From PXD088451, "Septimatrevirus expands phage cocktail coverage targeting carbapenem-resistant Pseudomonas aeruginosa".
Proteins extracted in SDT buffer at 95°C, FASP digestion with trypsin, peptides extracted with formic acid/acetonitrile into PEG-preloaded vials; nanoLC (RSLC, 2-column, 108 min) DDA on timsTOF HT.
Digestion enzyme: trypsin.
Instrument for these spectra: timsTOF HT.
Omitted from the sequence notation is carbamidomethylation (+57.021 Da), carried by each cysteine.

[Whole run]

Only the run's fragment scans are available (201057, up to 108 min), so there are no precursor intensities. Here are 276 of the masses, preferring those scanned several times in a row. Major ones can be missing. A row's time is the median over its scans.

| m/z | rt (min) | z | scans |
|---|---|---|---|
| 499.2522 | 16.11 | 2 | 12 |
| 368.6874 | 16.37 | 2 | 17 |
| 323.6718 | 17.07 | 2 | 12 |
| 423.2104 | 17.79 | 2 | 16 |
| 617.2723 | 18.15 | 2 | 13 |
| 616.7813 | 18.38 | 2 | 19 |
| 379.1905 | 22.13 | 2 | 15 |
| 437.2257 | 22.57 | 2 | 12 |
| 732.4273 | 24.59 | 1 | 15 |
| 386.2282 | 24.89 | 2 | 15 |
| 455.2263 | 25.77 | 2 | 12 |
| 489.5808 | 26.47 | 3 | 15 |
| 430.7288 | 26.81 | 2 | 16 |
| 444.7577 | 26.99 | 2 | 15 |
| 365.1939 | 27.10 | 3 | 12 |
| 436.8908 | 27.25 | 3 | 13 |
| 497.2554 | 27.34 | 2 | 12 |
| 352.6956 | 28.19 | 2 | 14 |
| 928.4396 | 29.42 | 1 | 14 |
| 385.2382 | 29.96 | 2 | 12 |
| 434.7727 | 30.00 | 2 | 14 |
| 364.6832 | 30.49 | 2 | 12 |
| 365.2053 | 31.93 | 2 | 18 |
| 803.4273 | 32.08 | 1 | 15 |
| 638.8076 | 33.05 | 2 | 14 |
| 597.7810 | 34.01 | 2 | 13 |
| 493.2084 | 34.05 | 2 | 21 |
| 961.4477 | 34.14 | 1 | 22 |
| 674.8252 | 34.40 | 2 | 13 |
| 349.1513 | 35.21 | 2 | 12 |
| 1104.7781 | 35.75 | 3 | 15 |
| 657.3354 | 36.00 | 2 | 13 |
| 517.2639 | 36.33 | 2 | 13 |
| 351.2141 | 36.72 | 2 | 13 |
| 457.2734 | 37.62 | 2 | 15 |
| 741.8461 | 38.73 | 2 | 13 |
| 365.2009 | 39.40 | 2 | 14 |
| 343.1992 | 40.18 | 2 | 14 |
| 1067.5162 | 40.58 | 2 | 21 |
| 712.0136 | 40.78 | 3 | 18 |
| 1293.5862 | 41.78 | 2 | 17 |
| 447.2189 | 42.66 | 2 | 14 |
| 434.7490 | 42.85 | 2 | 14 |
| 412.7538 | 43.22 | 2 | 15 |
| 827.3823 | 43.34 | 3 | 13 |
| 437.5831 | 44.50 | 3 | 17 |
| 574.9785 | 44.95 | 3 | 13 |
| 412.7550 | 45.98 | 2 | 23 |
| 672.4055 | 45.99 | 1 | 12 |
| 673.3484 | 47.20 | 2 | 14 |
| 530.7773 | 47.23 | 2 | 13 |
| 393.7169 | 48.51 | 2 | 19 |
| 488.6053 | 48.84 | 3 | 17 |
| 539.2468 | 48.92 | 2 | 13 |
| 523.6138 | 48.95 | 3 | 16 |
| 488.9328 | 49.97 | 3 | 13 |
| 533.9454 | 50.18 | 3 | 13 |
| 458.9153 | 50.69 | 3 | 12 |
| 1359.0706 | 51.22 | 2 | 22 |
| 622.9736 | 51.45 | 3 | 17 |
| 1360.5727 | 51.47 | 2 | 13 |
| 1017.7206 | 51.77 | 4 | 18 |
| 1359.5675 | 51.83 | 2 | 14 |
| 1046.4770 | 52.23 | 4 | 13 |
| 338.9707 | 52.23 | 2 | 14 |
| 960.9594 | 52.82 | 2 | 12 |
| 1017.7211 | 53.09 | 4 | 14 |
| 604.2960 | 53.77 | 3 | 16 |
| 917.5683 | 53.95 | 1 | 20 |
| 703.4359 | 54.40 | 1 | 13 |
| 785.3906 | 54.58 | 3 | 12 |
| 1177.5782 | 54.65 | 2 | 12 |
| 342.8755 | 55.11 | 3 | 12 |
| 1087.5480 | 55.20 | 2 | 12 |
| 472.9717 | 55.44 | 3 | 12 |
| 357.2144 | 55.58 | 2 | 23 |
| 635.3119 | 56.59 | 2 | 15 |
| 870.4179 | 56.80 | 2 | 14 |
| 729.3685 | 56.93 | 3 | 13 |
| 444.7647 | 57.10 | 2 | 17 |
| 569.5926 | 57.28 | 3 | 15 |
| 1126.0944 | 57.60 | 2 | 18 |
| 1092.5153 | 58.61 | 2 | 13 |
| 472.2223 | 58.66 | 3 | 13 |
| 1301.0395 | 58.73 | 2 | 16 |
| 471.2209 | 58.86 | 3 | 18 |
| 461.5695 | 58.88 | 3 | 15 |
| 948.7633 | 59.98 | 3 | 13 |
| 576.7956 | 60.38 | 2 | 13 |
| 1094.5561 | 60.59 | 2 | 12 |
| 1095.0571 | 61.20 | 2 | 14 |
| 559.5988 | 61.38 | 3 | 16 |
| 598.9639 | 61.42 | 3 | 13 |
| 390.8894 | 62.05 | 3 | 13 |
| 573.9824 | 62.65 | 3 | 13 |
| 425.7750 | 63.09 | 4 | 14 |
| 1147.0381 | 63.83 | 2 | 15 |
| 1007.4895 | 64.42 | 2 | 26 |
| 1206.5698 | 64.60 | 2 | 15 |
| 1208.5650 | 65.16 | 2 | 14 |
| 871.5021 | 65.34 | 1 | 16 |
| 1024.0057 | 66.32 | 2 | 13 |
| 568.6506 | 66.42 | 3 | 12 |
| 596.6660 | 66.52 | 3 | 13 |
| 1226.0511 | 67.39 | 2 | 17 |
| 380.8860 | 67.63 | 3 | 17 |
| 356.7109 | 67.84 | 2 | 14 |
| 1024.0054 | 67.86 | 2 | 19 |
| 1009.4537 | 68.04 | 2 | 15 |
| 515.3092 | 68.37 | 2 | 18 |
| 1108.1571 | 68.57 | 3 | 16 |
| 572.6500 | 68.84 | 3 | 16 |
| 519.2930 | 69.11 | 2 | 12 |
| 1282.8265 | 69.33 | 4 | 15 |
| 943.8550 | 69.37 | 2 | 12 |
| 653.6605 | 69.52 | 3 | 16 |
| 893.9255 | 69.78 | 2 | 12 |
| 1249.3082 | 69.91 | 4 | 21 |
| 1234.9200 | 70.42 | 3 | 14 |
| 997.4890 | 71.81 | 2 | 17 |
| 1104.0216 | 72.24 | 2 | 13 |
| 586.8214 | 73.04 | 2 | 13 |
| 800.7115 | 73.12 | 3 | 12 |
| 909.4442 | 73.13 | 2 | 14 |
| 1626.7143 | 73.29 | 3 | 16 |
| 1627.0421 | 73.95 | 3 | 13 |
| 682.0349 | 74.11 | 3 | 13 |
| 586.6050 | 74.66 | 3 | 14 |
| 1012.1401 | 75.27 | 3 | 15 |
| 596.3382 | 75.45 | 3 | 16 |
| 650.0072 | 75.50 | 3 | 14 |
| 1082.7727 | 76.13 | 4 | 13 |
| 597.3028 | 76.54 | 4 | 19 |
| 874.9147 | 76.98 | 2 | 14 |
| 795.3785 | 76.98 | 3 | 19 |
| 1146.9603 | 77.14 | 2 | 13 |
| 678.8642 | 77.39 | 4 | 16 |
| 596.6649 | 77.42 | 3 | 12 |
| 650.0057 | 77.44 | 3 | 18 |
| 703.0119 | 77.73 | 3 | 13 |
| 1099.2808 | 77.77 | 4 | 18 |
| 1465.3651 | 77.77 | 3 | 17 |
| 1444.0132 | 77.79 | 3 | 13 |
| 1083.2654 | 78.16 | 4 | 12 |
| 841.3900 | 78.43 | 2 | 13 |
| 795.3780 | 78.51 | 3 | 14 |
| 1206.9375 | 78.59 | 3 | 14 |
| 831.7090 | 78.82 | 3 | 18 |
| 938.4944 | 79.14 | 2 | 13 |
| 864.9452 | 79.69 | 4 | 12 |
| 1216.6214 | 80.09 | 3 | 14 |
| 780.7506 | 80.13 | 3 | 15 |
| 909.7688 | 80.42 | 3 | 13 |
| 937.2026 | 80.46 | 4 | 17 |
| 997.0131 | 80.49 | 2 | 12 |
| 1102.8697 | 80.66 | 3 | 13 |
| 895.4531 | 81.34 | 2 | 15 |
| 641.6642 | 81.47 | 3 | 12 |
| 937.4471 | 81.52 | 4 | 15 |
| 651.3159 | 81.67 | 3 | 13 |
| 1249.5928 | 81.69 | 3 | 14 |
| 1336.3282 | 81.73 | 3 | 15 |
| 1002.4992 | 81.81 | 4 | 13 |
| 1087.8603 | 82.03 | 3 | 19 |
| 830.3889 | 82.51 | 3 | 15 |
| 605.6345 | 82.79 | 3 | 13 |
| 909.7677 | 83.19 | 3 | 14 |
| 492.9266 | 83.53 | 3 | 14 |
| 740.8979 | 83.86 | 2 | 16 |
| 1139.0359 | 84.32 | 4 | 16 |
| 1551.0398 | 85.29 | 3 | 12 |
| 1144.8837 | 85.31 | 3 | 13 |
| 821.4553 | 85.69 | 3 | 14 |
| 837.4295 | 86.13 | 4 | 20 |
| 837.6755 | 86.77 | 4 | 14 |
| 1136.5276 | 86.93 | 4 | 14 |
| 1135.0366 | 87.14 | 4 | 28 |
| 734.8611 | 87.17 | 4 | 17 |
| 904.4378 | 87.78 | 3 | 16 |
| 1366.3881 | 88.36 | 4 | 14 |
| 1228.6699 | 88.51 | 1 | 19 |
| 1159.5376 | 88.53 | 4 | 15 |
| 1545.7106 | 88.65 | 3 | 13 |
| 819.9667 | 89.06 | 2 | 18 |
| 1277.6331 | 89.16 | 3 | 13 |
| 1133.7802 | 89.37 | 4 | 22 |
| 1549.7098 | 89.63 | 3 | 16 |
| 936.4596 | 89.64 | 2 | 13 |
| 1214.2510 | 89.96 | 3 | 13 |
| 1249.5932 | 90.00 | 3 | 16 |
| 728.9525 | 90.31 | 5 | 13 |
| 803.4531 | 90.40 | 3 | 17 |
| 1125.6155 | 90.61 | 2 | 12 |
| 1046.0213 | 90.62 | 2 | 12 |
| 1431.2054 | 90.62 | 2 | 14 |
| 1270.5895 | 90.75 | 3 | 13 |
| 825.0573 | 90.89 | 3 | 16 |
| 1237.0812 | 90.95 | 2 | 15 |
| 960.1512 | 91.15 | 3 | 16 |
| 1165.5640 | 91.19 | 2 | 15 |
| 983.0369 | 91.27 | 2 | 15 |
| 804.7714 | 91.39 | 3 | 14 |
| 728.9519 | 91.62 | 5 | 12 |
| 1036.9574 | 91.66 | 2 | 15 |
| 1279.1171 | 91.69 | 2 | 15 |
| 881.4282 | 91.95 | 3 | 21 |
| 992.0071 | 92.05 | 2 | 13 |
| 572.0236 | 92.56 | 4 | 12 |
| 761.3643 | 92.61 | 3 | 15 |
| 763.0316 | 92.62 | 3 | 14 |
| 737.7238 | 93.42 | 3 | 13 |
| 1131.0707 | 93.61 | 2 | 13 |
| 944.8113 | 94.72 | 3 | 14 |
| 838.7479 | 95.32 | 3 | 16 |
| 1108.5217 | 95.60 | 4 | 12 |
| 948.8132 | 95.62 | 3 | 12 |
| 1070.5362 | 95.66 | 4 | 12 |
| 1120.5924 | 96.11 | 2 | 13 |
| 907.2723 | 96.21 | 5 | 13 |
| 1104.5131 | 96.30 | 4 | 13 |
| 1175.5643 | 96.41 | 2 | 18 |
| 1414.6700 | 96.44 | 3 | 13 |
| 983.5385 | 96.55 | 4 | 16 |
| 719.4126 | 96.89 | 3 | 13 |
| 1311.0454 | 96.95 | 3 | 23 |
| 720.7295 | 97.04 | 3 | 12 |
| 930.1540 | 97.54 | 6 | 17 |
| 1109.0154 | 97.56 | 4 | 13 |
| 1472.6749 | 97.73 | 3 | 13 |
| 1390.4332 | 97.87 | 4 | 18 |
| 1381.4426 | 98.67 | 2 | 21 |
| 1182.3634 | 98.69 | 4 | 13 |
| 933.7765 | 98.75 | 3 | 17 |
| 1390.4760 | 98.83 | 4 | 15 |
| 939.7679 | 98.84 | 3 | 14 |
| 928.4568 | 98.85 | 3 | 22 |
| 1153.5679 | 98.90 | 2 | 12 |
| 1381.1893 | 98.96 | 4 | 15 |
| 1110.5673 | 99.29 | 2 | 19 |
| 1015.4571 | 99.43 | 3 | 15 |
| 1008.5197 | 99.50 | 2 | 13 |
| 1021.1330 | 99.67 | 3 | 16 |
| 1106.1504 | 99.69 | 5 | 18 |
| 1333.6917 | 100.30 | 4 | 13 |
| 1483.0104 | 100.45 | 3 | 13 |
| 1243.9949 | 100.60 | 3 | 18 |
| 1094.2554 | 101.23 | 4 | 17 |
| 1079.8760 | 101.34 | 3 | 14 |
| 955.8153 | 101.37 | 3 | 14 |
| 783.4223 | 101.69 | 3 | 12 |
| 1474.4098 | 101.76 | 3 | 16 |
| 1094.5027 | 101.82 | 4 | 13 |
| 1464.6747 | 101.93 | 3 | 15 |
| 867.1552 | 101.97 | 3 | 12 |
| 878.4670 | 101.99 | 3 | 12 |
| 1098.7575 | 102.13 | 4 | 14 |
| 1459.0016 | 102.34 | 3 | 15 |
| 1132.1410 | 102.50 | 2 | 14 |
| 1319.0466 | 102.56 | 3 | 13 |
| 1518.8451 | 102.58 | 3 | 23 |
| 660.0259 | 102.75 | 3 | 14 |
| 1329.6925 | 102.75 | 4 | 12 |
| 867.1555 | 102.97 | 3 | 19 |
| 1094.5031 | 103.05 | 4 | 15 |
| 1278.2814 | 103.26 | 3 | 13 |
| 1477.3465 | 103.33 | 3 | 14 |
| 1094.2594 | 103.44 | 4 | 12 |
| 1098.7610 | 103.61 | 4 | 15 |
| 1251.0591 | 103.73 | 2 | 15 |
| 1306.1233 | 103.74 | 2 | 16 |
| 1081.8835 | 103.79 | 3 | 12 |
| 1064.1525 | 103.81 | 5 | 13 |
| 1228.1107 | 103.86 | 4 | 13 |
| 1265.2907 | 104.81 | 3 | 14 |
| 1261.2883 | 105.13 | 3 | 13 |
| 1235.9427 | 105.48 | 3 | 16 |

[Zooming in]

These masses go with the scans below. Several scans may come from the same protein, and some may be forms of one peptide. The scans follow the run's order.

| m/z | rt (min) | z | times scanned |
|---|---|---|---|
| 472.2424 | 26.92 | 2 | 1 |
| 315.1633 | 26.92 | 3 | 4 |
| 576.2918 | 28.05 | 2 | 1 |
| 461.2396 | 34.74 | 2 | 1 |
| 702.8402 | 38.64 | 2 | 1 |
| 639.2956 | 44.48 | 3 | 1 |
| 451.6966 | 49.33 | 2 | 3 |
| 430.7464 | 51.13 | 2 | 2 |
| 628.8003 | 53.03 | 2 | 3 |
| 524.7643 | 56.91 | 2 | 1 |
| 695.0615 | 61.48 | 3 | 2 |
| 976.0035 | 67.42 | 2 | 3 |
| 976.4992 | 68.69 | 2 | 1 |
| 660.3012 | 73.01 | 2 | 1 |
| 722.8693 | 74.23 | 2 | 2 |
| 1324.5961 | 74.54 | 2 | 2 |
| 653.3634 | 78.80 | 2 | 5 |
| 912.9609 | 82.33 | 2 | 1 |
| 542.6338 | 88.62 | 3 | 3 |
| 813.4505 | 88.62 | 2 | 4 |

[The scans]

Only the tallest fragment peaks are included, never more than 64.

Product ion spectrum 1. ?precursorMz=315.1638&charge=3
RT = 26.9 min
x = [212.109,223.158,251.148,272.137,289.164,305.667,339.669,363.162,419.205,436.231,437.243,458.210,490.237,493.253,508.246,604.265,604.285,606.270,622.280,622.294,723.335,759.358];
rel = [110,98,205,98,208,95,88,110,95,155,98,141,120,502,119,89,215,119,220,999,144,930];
Assignments: y2 289.164, y3 436.231, y4 493.253, y5 622.294, y6 759.358, b5 508.246, y2-NH3 272.137, y3-NH3 419.205, y5-H2O 604.285, b5-H2O 490.237
Matches:
1. AIHEGFNR, very strong, 99%

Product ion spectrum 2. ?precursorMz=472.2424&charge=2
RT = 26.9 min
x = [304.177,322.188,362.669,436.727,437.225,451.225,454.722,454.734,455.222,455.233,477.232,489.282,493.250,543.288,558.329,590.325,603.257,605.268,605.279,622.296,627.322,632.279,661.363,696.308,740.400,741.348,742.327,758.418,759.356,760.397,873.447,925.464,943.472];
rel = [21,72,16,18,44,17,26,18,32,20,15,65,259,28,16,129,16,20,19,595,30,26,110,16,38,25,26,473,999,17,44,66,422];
The same neutral mass as scan 1, at another charge and at about the same time. Shared peaks include that scan's y4, y5 and y6.
Assignments: y4 493.250, y5 622.296, y6 759.356, y7^2 436.727, b3 322.188, b4 451.225, y5-NH3 605.268, y6-H2O 741.348, y6-NH3 742.327, b3-H2O 304.177, precursor 943.472
Matches:
1. AIHEGFNR, very strong, 98%

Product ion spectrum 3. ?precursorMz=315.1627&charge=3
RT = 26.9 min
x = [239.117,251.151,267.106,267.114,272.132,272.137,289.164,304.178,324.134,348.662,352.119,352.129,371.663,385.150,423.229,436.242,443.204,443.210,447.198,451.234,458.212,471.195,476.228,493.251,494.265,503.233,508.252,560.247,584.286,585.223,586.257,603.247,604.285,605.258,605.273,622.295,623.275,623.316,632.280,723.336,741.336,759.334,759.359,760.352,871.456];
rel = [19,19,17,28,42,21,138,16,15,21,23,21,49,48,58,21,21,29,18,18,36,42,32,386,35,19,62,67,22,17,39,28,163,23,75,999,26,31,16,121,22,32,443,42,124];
The same precursor as scan 1 and at about the same time. The peaks in common include scan 1's b5, y2, y4, y5 and y6.
Assignments: y2 289.164, y4 493.251, y5 622.295, y6 759.359, b4 451.234, b5 508.252, y2-NH3 272.137, y4-NH3 476.228, y5-H2O 604.285, y5-NH3 605.273, y6-H2O 741.336, y6-NH3^2 371.663, b3-H2O 304.178, int IH 251.151
Matches:
1. AIHEGFNR, very strong, 99%

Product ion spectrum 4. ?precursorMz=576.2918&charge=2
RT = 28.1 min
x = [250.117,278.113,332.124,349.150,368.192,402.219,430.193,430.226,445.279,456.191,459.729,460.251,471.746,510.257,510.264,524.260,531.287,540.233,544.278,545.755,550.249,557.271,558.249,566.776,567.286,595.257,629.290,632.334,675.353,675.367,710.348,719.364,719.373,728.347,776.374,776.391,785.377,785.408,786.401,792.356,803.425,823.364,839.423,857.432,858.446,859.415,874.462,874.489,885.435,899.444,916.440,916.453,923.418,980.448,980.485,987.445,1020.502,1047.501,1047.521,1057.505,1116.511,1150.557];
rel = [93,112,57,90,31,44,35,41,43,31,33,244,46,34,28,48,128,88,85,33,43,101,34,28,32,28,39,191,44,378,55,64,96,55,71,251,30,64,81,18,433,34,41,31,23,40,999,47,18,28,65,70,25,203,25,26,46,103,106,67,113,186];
Assignments: y4 445.279, y6 675.367, y7 803.425, y7^2 402.219, y8 874.462, b2 278.113, b3 349.150, y7-H2O 785.408, y7-NH3 786.401, y8-NH3 857.432, y9-NH3 1020.502, y9-H2O^2 510.264, b3-NH3 332.124, b9-H2O 987.445, a2 250.117, precursor-H2O^2 567.286, int AQTE 430.193
Matches:
1. NYAQTEQAVK, strong, 90%
Likely co-fragmented peptide: AVGM[Oxidation]GSTAPTSR, 2+, precursor 575.78. Ions: y4 460.251, y5 531.287, y6 632.334, y7 719.364, y8 776.391, y9 923.418, y10 980.448

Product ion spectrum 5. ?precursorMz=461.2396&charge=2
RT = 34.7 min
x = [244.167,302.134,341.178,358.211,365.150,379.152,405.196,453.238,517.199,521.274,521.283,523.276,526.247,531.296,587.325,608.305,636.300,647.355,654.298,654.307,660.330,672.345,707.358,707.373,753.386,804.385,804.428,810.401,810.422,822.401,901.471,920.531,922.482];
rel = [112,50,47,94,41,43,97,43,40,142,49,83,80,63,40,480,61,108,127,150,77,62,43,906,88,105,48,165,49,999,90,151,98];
Assignments: y2 244.167, y3 358.211, y4 521.274, y5 608.305, y6 707.373, y7 822.401, y7-H2O 804.385, int DVS 302.134
Matches:
1. VDVSYNPK, very strong, 99%

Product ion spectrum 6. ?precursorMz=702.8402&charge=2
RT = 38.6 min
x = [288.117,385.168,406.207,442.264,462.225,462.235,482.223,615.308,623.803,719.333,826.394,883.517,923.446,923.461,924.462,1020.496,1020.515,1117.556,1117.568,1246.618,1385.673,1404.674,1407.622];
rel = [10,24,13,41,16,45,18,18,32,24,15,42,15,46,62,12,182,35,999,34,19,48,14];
Assignments: y5 615.308, y7 826.394, y8 923.461, y8^2 462.235, y9 1020.515, y10 1117.568, y11 1246.618, y11^2 623.803, b3 288.117, b4 385.168, b5 482.223, precursor 1404.674, int PPPN 406.207
Matches:
1. SAEPPPPNPDEVR, very strong, 99%

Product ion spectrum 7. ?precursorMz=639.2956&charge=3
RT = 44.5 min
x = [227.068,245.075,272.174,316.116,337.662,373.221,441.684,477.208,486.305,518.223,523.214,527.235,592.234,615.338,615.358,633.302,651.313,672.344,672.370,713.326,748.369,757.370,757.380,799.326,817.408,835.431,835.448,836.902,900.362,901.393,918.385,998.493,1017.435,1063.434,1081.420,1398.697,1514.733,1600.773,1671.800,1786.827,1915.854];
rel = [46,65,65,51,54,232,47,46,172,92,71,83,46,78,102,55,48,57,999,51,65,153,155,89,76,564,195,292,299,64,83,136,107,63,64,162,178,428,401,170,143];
Assignments: y2 272.174, y3 373.221, y4 486.305, y6 672.370, y7 835.431, y8 998.493, y12 1398.697, y13^2 757.370, y14 1600.773, y15 1671.800, y16 1786.827, b2 245.075, b3 316.116, b9 918.385, y13-H2O^2 748.369, b2-H2O 227.068, b8-H2O 799.326, b9-H2O 900.362, b10-H2O 1063.434, precursor-H2O^3 633.302
Matches:
1. EDASN[Deamidated]GKNTYYGEITPR, moderate, 80%
2. EDASNGKN[Deamidated]TYYGEITPR, very weak, 15%
Same sequence; the site is what is uncertain.

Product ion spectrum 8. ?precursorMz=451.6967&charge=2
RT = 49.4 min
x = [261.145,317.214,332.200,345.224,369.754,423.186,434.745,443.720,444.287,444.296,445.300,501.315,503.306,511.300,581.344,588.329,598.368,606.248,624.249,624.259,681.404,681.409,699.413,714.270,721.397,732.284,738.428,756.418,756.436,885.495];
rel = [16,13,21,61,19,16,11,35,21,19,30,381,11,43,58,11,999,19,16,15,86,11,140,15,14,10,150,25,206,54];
Assignments: no ion series assigned
Matches: no reliable match

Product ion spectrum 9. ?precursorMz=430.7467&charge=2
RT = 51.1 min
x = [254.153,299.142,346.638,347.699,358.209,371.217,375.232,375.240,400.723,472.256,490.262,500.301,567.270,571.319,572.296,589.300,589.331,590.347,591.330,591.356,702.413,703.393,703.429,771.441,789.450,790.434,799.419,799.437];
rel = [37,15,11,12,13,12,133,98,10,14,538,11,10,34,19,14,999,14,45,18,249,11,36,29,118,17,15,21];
Assignments: y3 375.232, y4 490.262, y5 589.331, y6 702.413, y7 789.450, y3-NH3 358.209, y4-H2O 472.256, y5-H2O 571.319, y5-NH3 572.296, y7-H2O 771.441, b3-H2O 254.153
Matches:
1. ASLVDSLR, very strong, 99%

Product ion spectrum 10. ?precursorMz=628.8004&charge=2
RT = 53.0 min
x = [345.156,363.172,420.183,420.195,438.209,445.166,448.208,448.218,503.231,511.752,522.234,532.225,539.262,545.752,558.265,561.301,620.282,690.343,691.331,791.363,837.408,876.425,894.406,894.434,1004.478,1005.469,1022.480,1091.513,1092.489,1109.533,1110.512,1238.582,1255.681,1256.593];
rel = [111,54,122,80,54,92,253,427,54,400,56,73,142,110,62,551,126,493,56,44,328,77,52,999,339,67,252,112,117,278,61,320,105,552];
Assignments: y4 448.218, y5 561.301, y6 690.343, y7 837.408, y8 894.434, y9 1022.480, y9^2 511.752, y10 1109.533, b3 363.172, b4 420.183, y8-H2O 876.425, y9-H2O 1004.478, y9-NH3 1005.469, y9-NH3^2 503.231, y10-H2O 1091.513, y10-NH3 1092.489, b3-H2O 345.156, b7-H2O 791.363, precursor-NH3^2 620.282, precursor 1256.593
Matches:
1. FSQGFELGESR, very strong, 99%

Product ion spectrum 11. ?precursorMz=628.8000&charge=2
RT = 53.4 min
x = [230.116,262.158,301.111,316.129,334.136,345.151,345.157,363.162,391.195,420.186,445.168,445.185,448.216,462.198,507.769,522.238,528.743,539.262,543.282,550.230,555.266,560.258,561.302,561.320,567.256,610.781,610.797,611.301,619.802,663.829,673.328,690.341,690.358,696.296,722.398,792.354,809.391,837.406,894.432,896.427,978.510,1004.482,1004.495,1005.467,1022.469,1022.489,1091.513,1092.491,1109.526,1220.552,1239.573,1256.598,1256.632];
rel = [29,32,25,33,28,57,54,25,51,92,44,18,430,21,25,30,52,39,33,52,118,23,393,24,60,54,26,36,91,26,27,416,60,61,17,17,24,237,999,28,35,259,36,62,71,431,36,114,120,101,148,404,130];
Same precursor as scan 10 and at about the same time. Recurring here: scan 10's b4, y4, y5, y6, y7, y8, y9 and y10.
Assignments: y3 391.195, y4 448.216, y5 561.302, y6 690.341, y7 837.406, y8 894.432, y9 1022.489, y10 1109.526, y10^2 555.266, b3 363.162, b4 420.186, b5 567.256, b6 696.296, b7 809.391, y5-H2O 543.282, y6-NH3 673.328, y9-H2O 1004.482, y9-NH3 1005.467, y10-H2O 1091.513, y10-NH3 1092.491, b3-H2O 345.157, b5-NH3 550.230, b7-NH3 792.354, a5 539.262, precursor-H2O^2 619.802, precursor 1256.598, int QGFE 462.198
Matches:
1. FSQGFELGESR, very strong, 99%

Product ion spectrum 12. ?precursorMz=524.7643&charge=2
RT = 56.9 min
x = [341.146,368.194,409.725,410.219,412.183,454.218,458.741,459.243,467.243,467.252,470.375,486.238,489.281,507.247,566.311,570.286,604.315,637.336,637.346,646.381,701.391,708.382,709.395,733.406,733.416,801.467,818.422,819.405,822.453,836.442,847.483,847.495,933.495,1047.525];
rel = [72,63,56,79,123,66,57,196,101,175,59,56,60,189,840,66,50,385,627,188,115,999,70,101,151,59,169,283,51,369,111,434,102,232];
Assignments: y4 566.311, y5 637.346, y6 708.382, y7 836.442, y8 933.495, y8^2 467.252, b3 341.146, b4 412.183, y8-NH3^2 458.741, int PQAA 368.194
Matches:
1. DPQAAPFFR, very strong, 99%

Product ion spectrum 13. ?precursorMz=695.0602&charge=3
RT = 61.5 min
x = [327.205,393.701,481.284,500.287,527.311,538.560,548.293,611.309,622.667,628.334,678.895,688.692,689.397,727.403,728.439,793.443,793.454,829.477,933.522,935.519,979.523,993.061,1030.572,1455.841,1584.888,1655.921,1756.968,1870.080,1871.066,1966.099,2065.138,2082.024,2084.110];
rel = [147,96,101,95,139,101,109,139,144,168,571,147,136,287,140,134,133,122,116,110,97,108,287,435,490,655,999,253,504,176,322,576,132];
Assignments: y4 500.287, y9 933.522, y10 1030.572, y13^2 678.895, y14 1455.841, y14^2 728.439, y15 1584.888, y16 1655.921, y17 1756.968, y18 1870.080, b3 327.205, b6 628.334, b7 727.403, b10^2 527.311, y19-H2O 1966.099, b5-H2O 481.284, b6-NH3 611.309, precursor-NH3^3 689.397
Matches:
1. VNLTAEVGLRPPPAPAPQQK, strong, 90%

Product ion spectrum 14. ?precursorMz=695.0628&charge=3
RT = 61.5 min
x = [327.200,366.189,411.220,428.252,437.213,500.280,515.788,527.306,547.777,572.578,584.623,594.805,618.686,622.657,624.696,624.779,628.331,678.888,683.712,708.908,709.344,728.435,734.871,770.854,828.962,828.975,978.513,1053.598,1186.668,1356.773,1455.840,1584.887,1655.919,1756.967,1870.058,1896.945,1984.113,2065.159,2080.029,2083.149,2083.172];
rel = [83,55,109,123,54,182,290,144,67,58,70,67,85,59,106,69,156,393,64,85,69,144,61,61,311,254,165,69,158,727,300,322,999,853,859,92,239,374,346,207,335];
Same precursor as scan 13 and at about the same time. Recurring here: that scan's y4, y13^2, y14, y14^2, y15, y16, y17 and y18.
Assignments: y4 500.280, y10^2 515.788, y11 1186.668, y13 1356.773, y13^2 678.888, y14 1455.840, y14^2 728.435, y15 1584.887, y16 1655.919, y17 1756.967, y18 1870.058, y19 1984.113, b3 327.200, b4 428.252, b6 628.331, b10 1053.598, b10^2 527.306, b4-NH3 411.220, precursor 2083.172
Matches:
1. VNLTAEVGLRPPPAPAPQQK, very strong, 99%

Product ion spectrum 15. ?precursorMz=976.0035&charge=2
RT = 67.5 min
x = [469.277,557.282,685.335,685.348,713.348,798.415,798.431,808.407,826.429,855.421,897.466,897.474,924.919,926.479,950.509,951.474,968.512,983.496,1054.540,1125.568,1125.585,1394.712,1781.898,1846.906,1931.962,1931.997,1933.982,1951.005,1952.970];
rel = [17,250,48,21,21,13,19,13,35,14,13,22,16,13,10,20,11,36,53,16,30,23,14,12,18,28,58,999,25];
Assignments: y5 557.282, y6 685.335, y7 798.415, y8 926.479, y9 983.496, y10 1054.540, y11 1125.568, y16^2 855.421, b5 469.277, b7 713.348, b8 826.429, b9 897.466, b10 968.512, b14 1394.712, b8-H2O 808.407, b10-H2O 950.509, b10-NH3 951.474, a7 685.348, a8 798.431, precursor 1951.005
Matches:
1. LGANLDELAAGQLQPGNNR, very strong, 99%

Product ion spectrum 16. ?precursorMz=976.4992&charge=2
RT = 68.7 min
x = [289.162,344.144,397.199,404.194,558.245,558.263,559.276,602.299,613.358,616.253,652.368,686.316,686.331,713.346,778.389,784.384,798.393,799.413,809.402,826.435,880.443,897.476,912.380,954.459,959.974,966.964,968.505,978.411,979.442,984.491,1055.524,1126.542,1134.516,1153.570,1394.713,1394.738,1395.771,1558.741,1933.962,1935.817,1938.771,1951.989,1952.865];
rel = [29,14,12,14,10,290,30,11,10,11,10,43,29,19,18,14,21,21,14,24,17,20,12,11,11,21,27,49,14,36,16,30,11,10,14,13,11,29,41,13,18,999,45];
Relative to scan 15, this peptide measures about 0.99 Da heavier. Shared peaks include that scan's b7, b8, b9, b10 and b14. Moved by the same mass: scan 15's y5 to 558.263, y6 to 686.316, y7 to 799.413, y9 to 984.491, y10 to 1055.524.
Assignments: y2 289.162, y3 404.194, y5 558.263, y6 686.316, y7 799.413, y9 984.491, y10 1055.524, y11 1126.542, b7 713.346, b8 826.435, b9 897.476, b10 968.505, b12 1153.570, b14 1394.738, b8-NH3 809.402, b9-NH3 880.443, precursor 1951.989
Matches:
1. LGANLDELAAGQLQPGN[Deamidated]NR, strong, 90%
2. LGANLDELAAGQLQPGNN[Deamidated]R, very weak, 5%
Same sequence; the site is what is uncertain.

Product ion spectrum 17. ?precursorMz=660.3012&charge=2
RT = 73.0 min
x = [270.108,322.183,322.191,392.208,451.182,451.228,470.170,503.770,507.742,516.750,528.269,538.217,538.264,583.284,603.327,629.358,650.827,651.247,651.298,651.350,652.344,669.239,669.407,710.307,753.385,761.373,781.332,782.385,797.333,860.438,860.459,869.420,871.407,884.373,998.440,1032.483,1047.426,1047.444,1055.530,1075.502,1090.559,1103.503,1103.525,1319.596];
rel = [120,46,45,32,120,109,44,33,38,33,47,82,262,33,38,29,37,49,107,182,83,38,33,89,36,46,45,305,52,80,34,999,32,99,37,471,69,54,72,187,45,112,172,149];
Assignments: y2 322.191, y3 451.228, y4 538.264, y5 651.350, y6 782.385, y7 869.420, y8 1032.483, y8^2 516.750, y9 1103.525, b4 451.182, b5 538.217, y8-H2O^2 507.742, b3-H2O 270.108, b6-H2O 651.247, precursor-H2O^2 651.298, precursor 1319.596
Matches:
1. DTAYSMLSEFR, very strong, 99%

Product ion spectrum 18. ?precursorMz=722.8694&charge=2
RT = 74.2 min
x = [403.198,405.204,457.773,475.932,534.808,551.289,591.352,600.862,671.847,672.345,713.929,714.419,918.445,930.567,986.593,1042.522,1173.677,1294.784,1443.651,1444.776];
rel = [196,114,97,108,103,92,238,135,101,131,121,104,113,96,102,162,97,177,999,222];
Assignments: no ion series assigned
Matches: unidentified

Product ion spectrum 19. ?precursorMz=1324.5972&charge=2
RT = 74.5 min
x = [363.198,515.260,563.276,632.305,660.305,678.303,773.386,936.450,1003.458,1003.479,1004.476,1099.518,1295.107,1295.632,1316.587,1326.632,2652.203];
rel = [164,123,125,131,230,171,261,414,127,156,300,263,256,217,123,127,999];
Assignments: y3 363.198, y5 563.276, y6 678.303, y9 1003.479, b6 660.305, b7 773.386, b8 936.450, b9 1099.518, a6 632.305
Matches:
1. APTFNELYYPDYGNPDLDAETSR, strong, 90%

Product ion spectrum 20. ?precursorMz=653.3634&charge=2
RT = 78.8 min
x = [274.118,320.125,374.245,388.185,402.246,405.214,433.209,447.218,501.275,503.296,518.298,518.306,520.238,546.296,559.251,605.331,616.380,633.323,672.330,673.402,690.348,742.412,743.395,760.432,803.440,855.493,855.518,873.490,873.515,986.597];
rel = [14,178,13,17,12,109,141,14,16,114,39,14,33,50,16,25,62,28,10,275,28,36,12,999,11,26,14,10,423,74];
Assignments: y3 402.246, y4 503.296, y5 616.380, y6 673.402, y7 760.432, y8 873.515, y9 986.597, b3 320.125, b4 433.209, b5 546.296, b6 633.323, b7 690.348, b8 803.440, y7-H2O 742.412, b7-H2O 672.330, a4 405.214, a5 518.298, a6 605.331, int FLI 374.245
Matches:
1. GDFLISGITLNR, very strong, 99%

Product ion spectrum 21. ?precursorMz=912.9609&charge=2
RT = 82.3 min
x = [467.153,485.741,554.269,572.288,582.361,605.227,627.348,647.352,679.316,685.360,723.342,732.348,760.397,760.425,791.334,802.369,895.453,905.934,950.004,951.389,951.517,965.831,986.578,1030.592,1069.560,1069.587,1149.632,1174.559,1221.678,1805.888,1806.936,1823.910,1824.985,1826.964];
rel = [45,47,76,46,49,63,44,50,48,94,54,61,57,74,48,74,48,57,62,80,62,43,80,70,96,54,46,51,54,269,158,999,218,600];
Assignments: no ion series assigned
Matches: unknown

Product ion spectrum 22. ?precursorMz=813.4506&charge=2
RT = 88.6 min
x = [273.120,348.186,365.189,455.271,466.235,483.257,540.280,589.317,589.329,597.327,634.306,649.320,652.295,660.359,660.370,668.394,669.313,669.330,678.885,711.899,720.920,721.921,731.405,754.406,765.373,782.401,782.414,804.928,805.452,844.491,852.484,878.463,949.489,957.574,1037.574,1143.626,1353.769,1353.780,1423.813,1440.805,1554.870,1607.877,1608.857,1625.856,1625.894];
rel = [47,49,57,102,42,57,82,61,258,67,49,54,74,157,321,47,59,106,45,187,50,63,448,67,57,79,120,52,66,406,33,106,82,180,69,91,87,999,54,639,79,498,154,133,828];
Assignments: y3 348.186, y6 589.329, y7 660.370, y8 731.405, y9 844.491, y10 957.574, y12 1143.626, y14 1353.769, y15 1440.805, y15^2 720.920, y16 1554.870, b3 273.120, b5 483.257, b6 540.280, b7 669.313, b8 782.401, b11 1037.574, y14-H2O^2 668.394, y15-H2O^2 711.899, b5-NH3 466.235, b7-NH3 652.295, b8-NH3 765.373, b9-NH3 878.463, b10-NH3 949.489, a8 754.406, precursor-NH3^2 804.928, precursor 1625.894
Matches:
1. ANSPLGEILAAGLANSK, very strong, 99%

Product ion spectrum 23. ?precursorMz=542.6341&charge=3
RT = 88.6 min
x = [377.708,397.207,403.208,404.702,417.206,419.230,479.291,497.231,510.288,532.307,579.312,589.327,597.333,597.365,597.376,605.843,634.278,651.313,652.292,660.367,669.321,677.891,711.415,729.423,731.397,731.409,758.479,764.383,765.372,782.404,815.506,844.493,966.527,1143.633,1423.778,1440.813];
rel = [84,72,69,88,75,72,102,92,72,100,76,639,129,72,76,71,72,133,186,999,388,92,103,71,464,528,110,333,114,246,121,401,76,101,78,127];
The same neutral mass as scan 22, in a different charge state and at about the same time. Shared peaks include that scan's b7, b8, y6, y7, y8, y9, y12 and y15.
Assignments: y4 419.230, y5 532.307, y6 589.327, y7 660.367, y8 731.409, y9 844.493, y10^2 479.291, y12 1143.633, y15 1440.813, b7 669.321, b8 782.404, b10 966.527, y15-NH3 1423.778, b7-H2O 651.313, b7-NH3 652.292, b8-H2O 764.383, b8-NH3 765.372, int PLGE 397.207
Matches:
1. ANSPLGEILAAGLANSK, very strong, 99%

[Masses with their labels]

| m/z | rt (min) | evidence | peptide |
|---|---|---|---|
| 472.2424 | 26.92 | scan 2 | AIHEGFNR |
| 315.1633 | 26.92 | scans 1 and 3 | AIHEGFNR |
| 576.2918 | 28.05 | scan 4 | NYAQTEQAVK |
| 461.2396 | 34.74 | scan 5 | VDVSYNPK |
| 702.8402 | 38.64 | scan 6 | SAEPPPPNPDEVR |
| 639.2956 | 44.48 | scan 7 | EDASN[Deamidated]GKNTYYGEITPR (site uncertain) |
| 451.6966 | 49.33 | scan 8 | unassigned |
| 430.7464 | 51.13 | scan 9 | ASLVDSLR |
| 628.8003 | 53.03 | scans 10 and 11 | FSQGFELGESR |
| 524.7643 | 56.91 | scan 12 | DPQAAPFFR |
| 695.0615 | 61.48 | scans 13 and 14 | VNLTAEVGLRPPPAPAPQQK |
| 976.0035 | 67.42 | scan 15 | LGANLDELAAGQLQPGNNR |
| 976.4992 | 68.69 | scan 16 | LGANLDELAAGQLQPGN[Deamidated]NR (site uncertain) |
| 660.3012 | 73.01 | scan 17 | DTAYSMLSEFR |
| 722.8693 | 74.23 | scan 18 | unassigned |
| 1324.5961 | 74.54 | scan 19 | APTFNELYYPDYGNPDLDAETSR |
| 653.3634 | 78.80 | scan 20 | GDFLISGITLNR |
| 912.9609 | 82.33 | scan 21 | unassigned |
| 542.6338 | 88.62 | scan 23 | ANSPLGEILAAGLANSK |
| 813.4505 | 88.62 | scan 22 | ANSPLGEILAAGLANSK |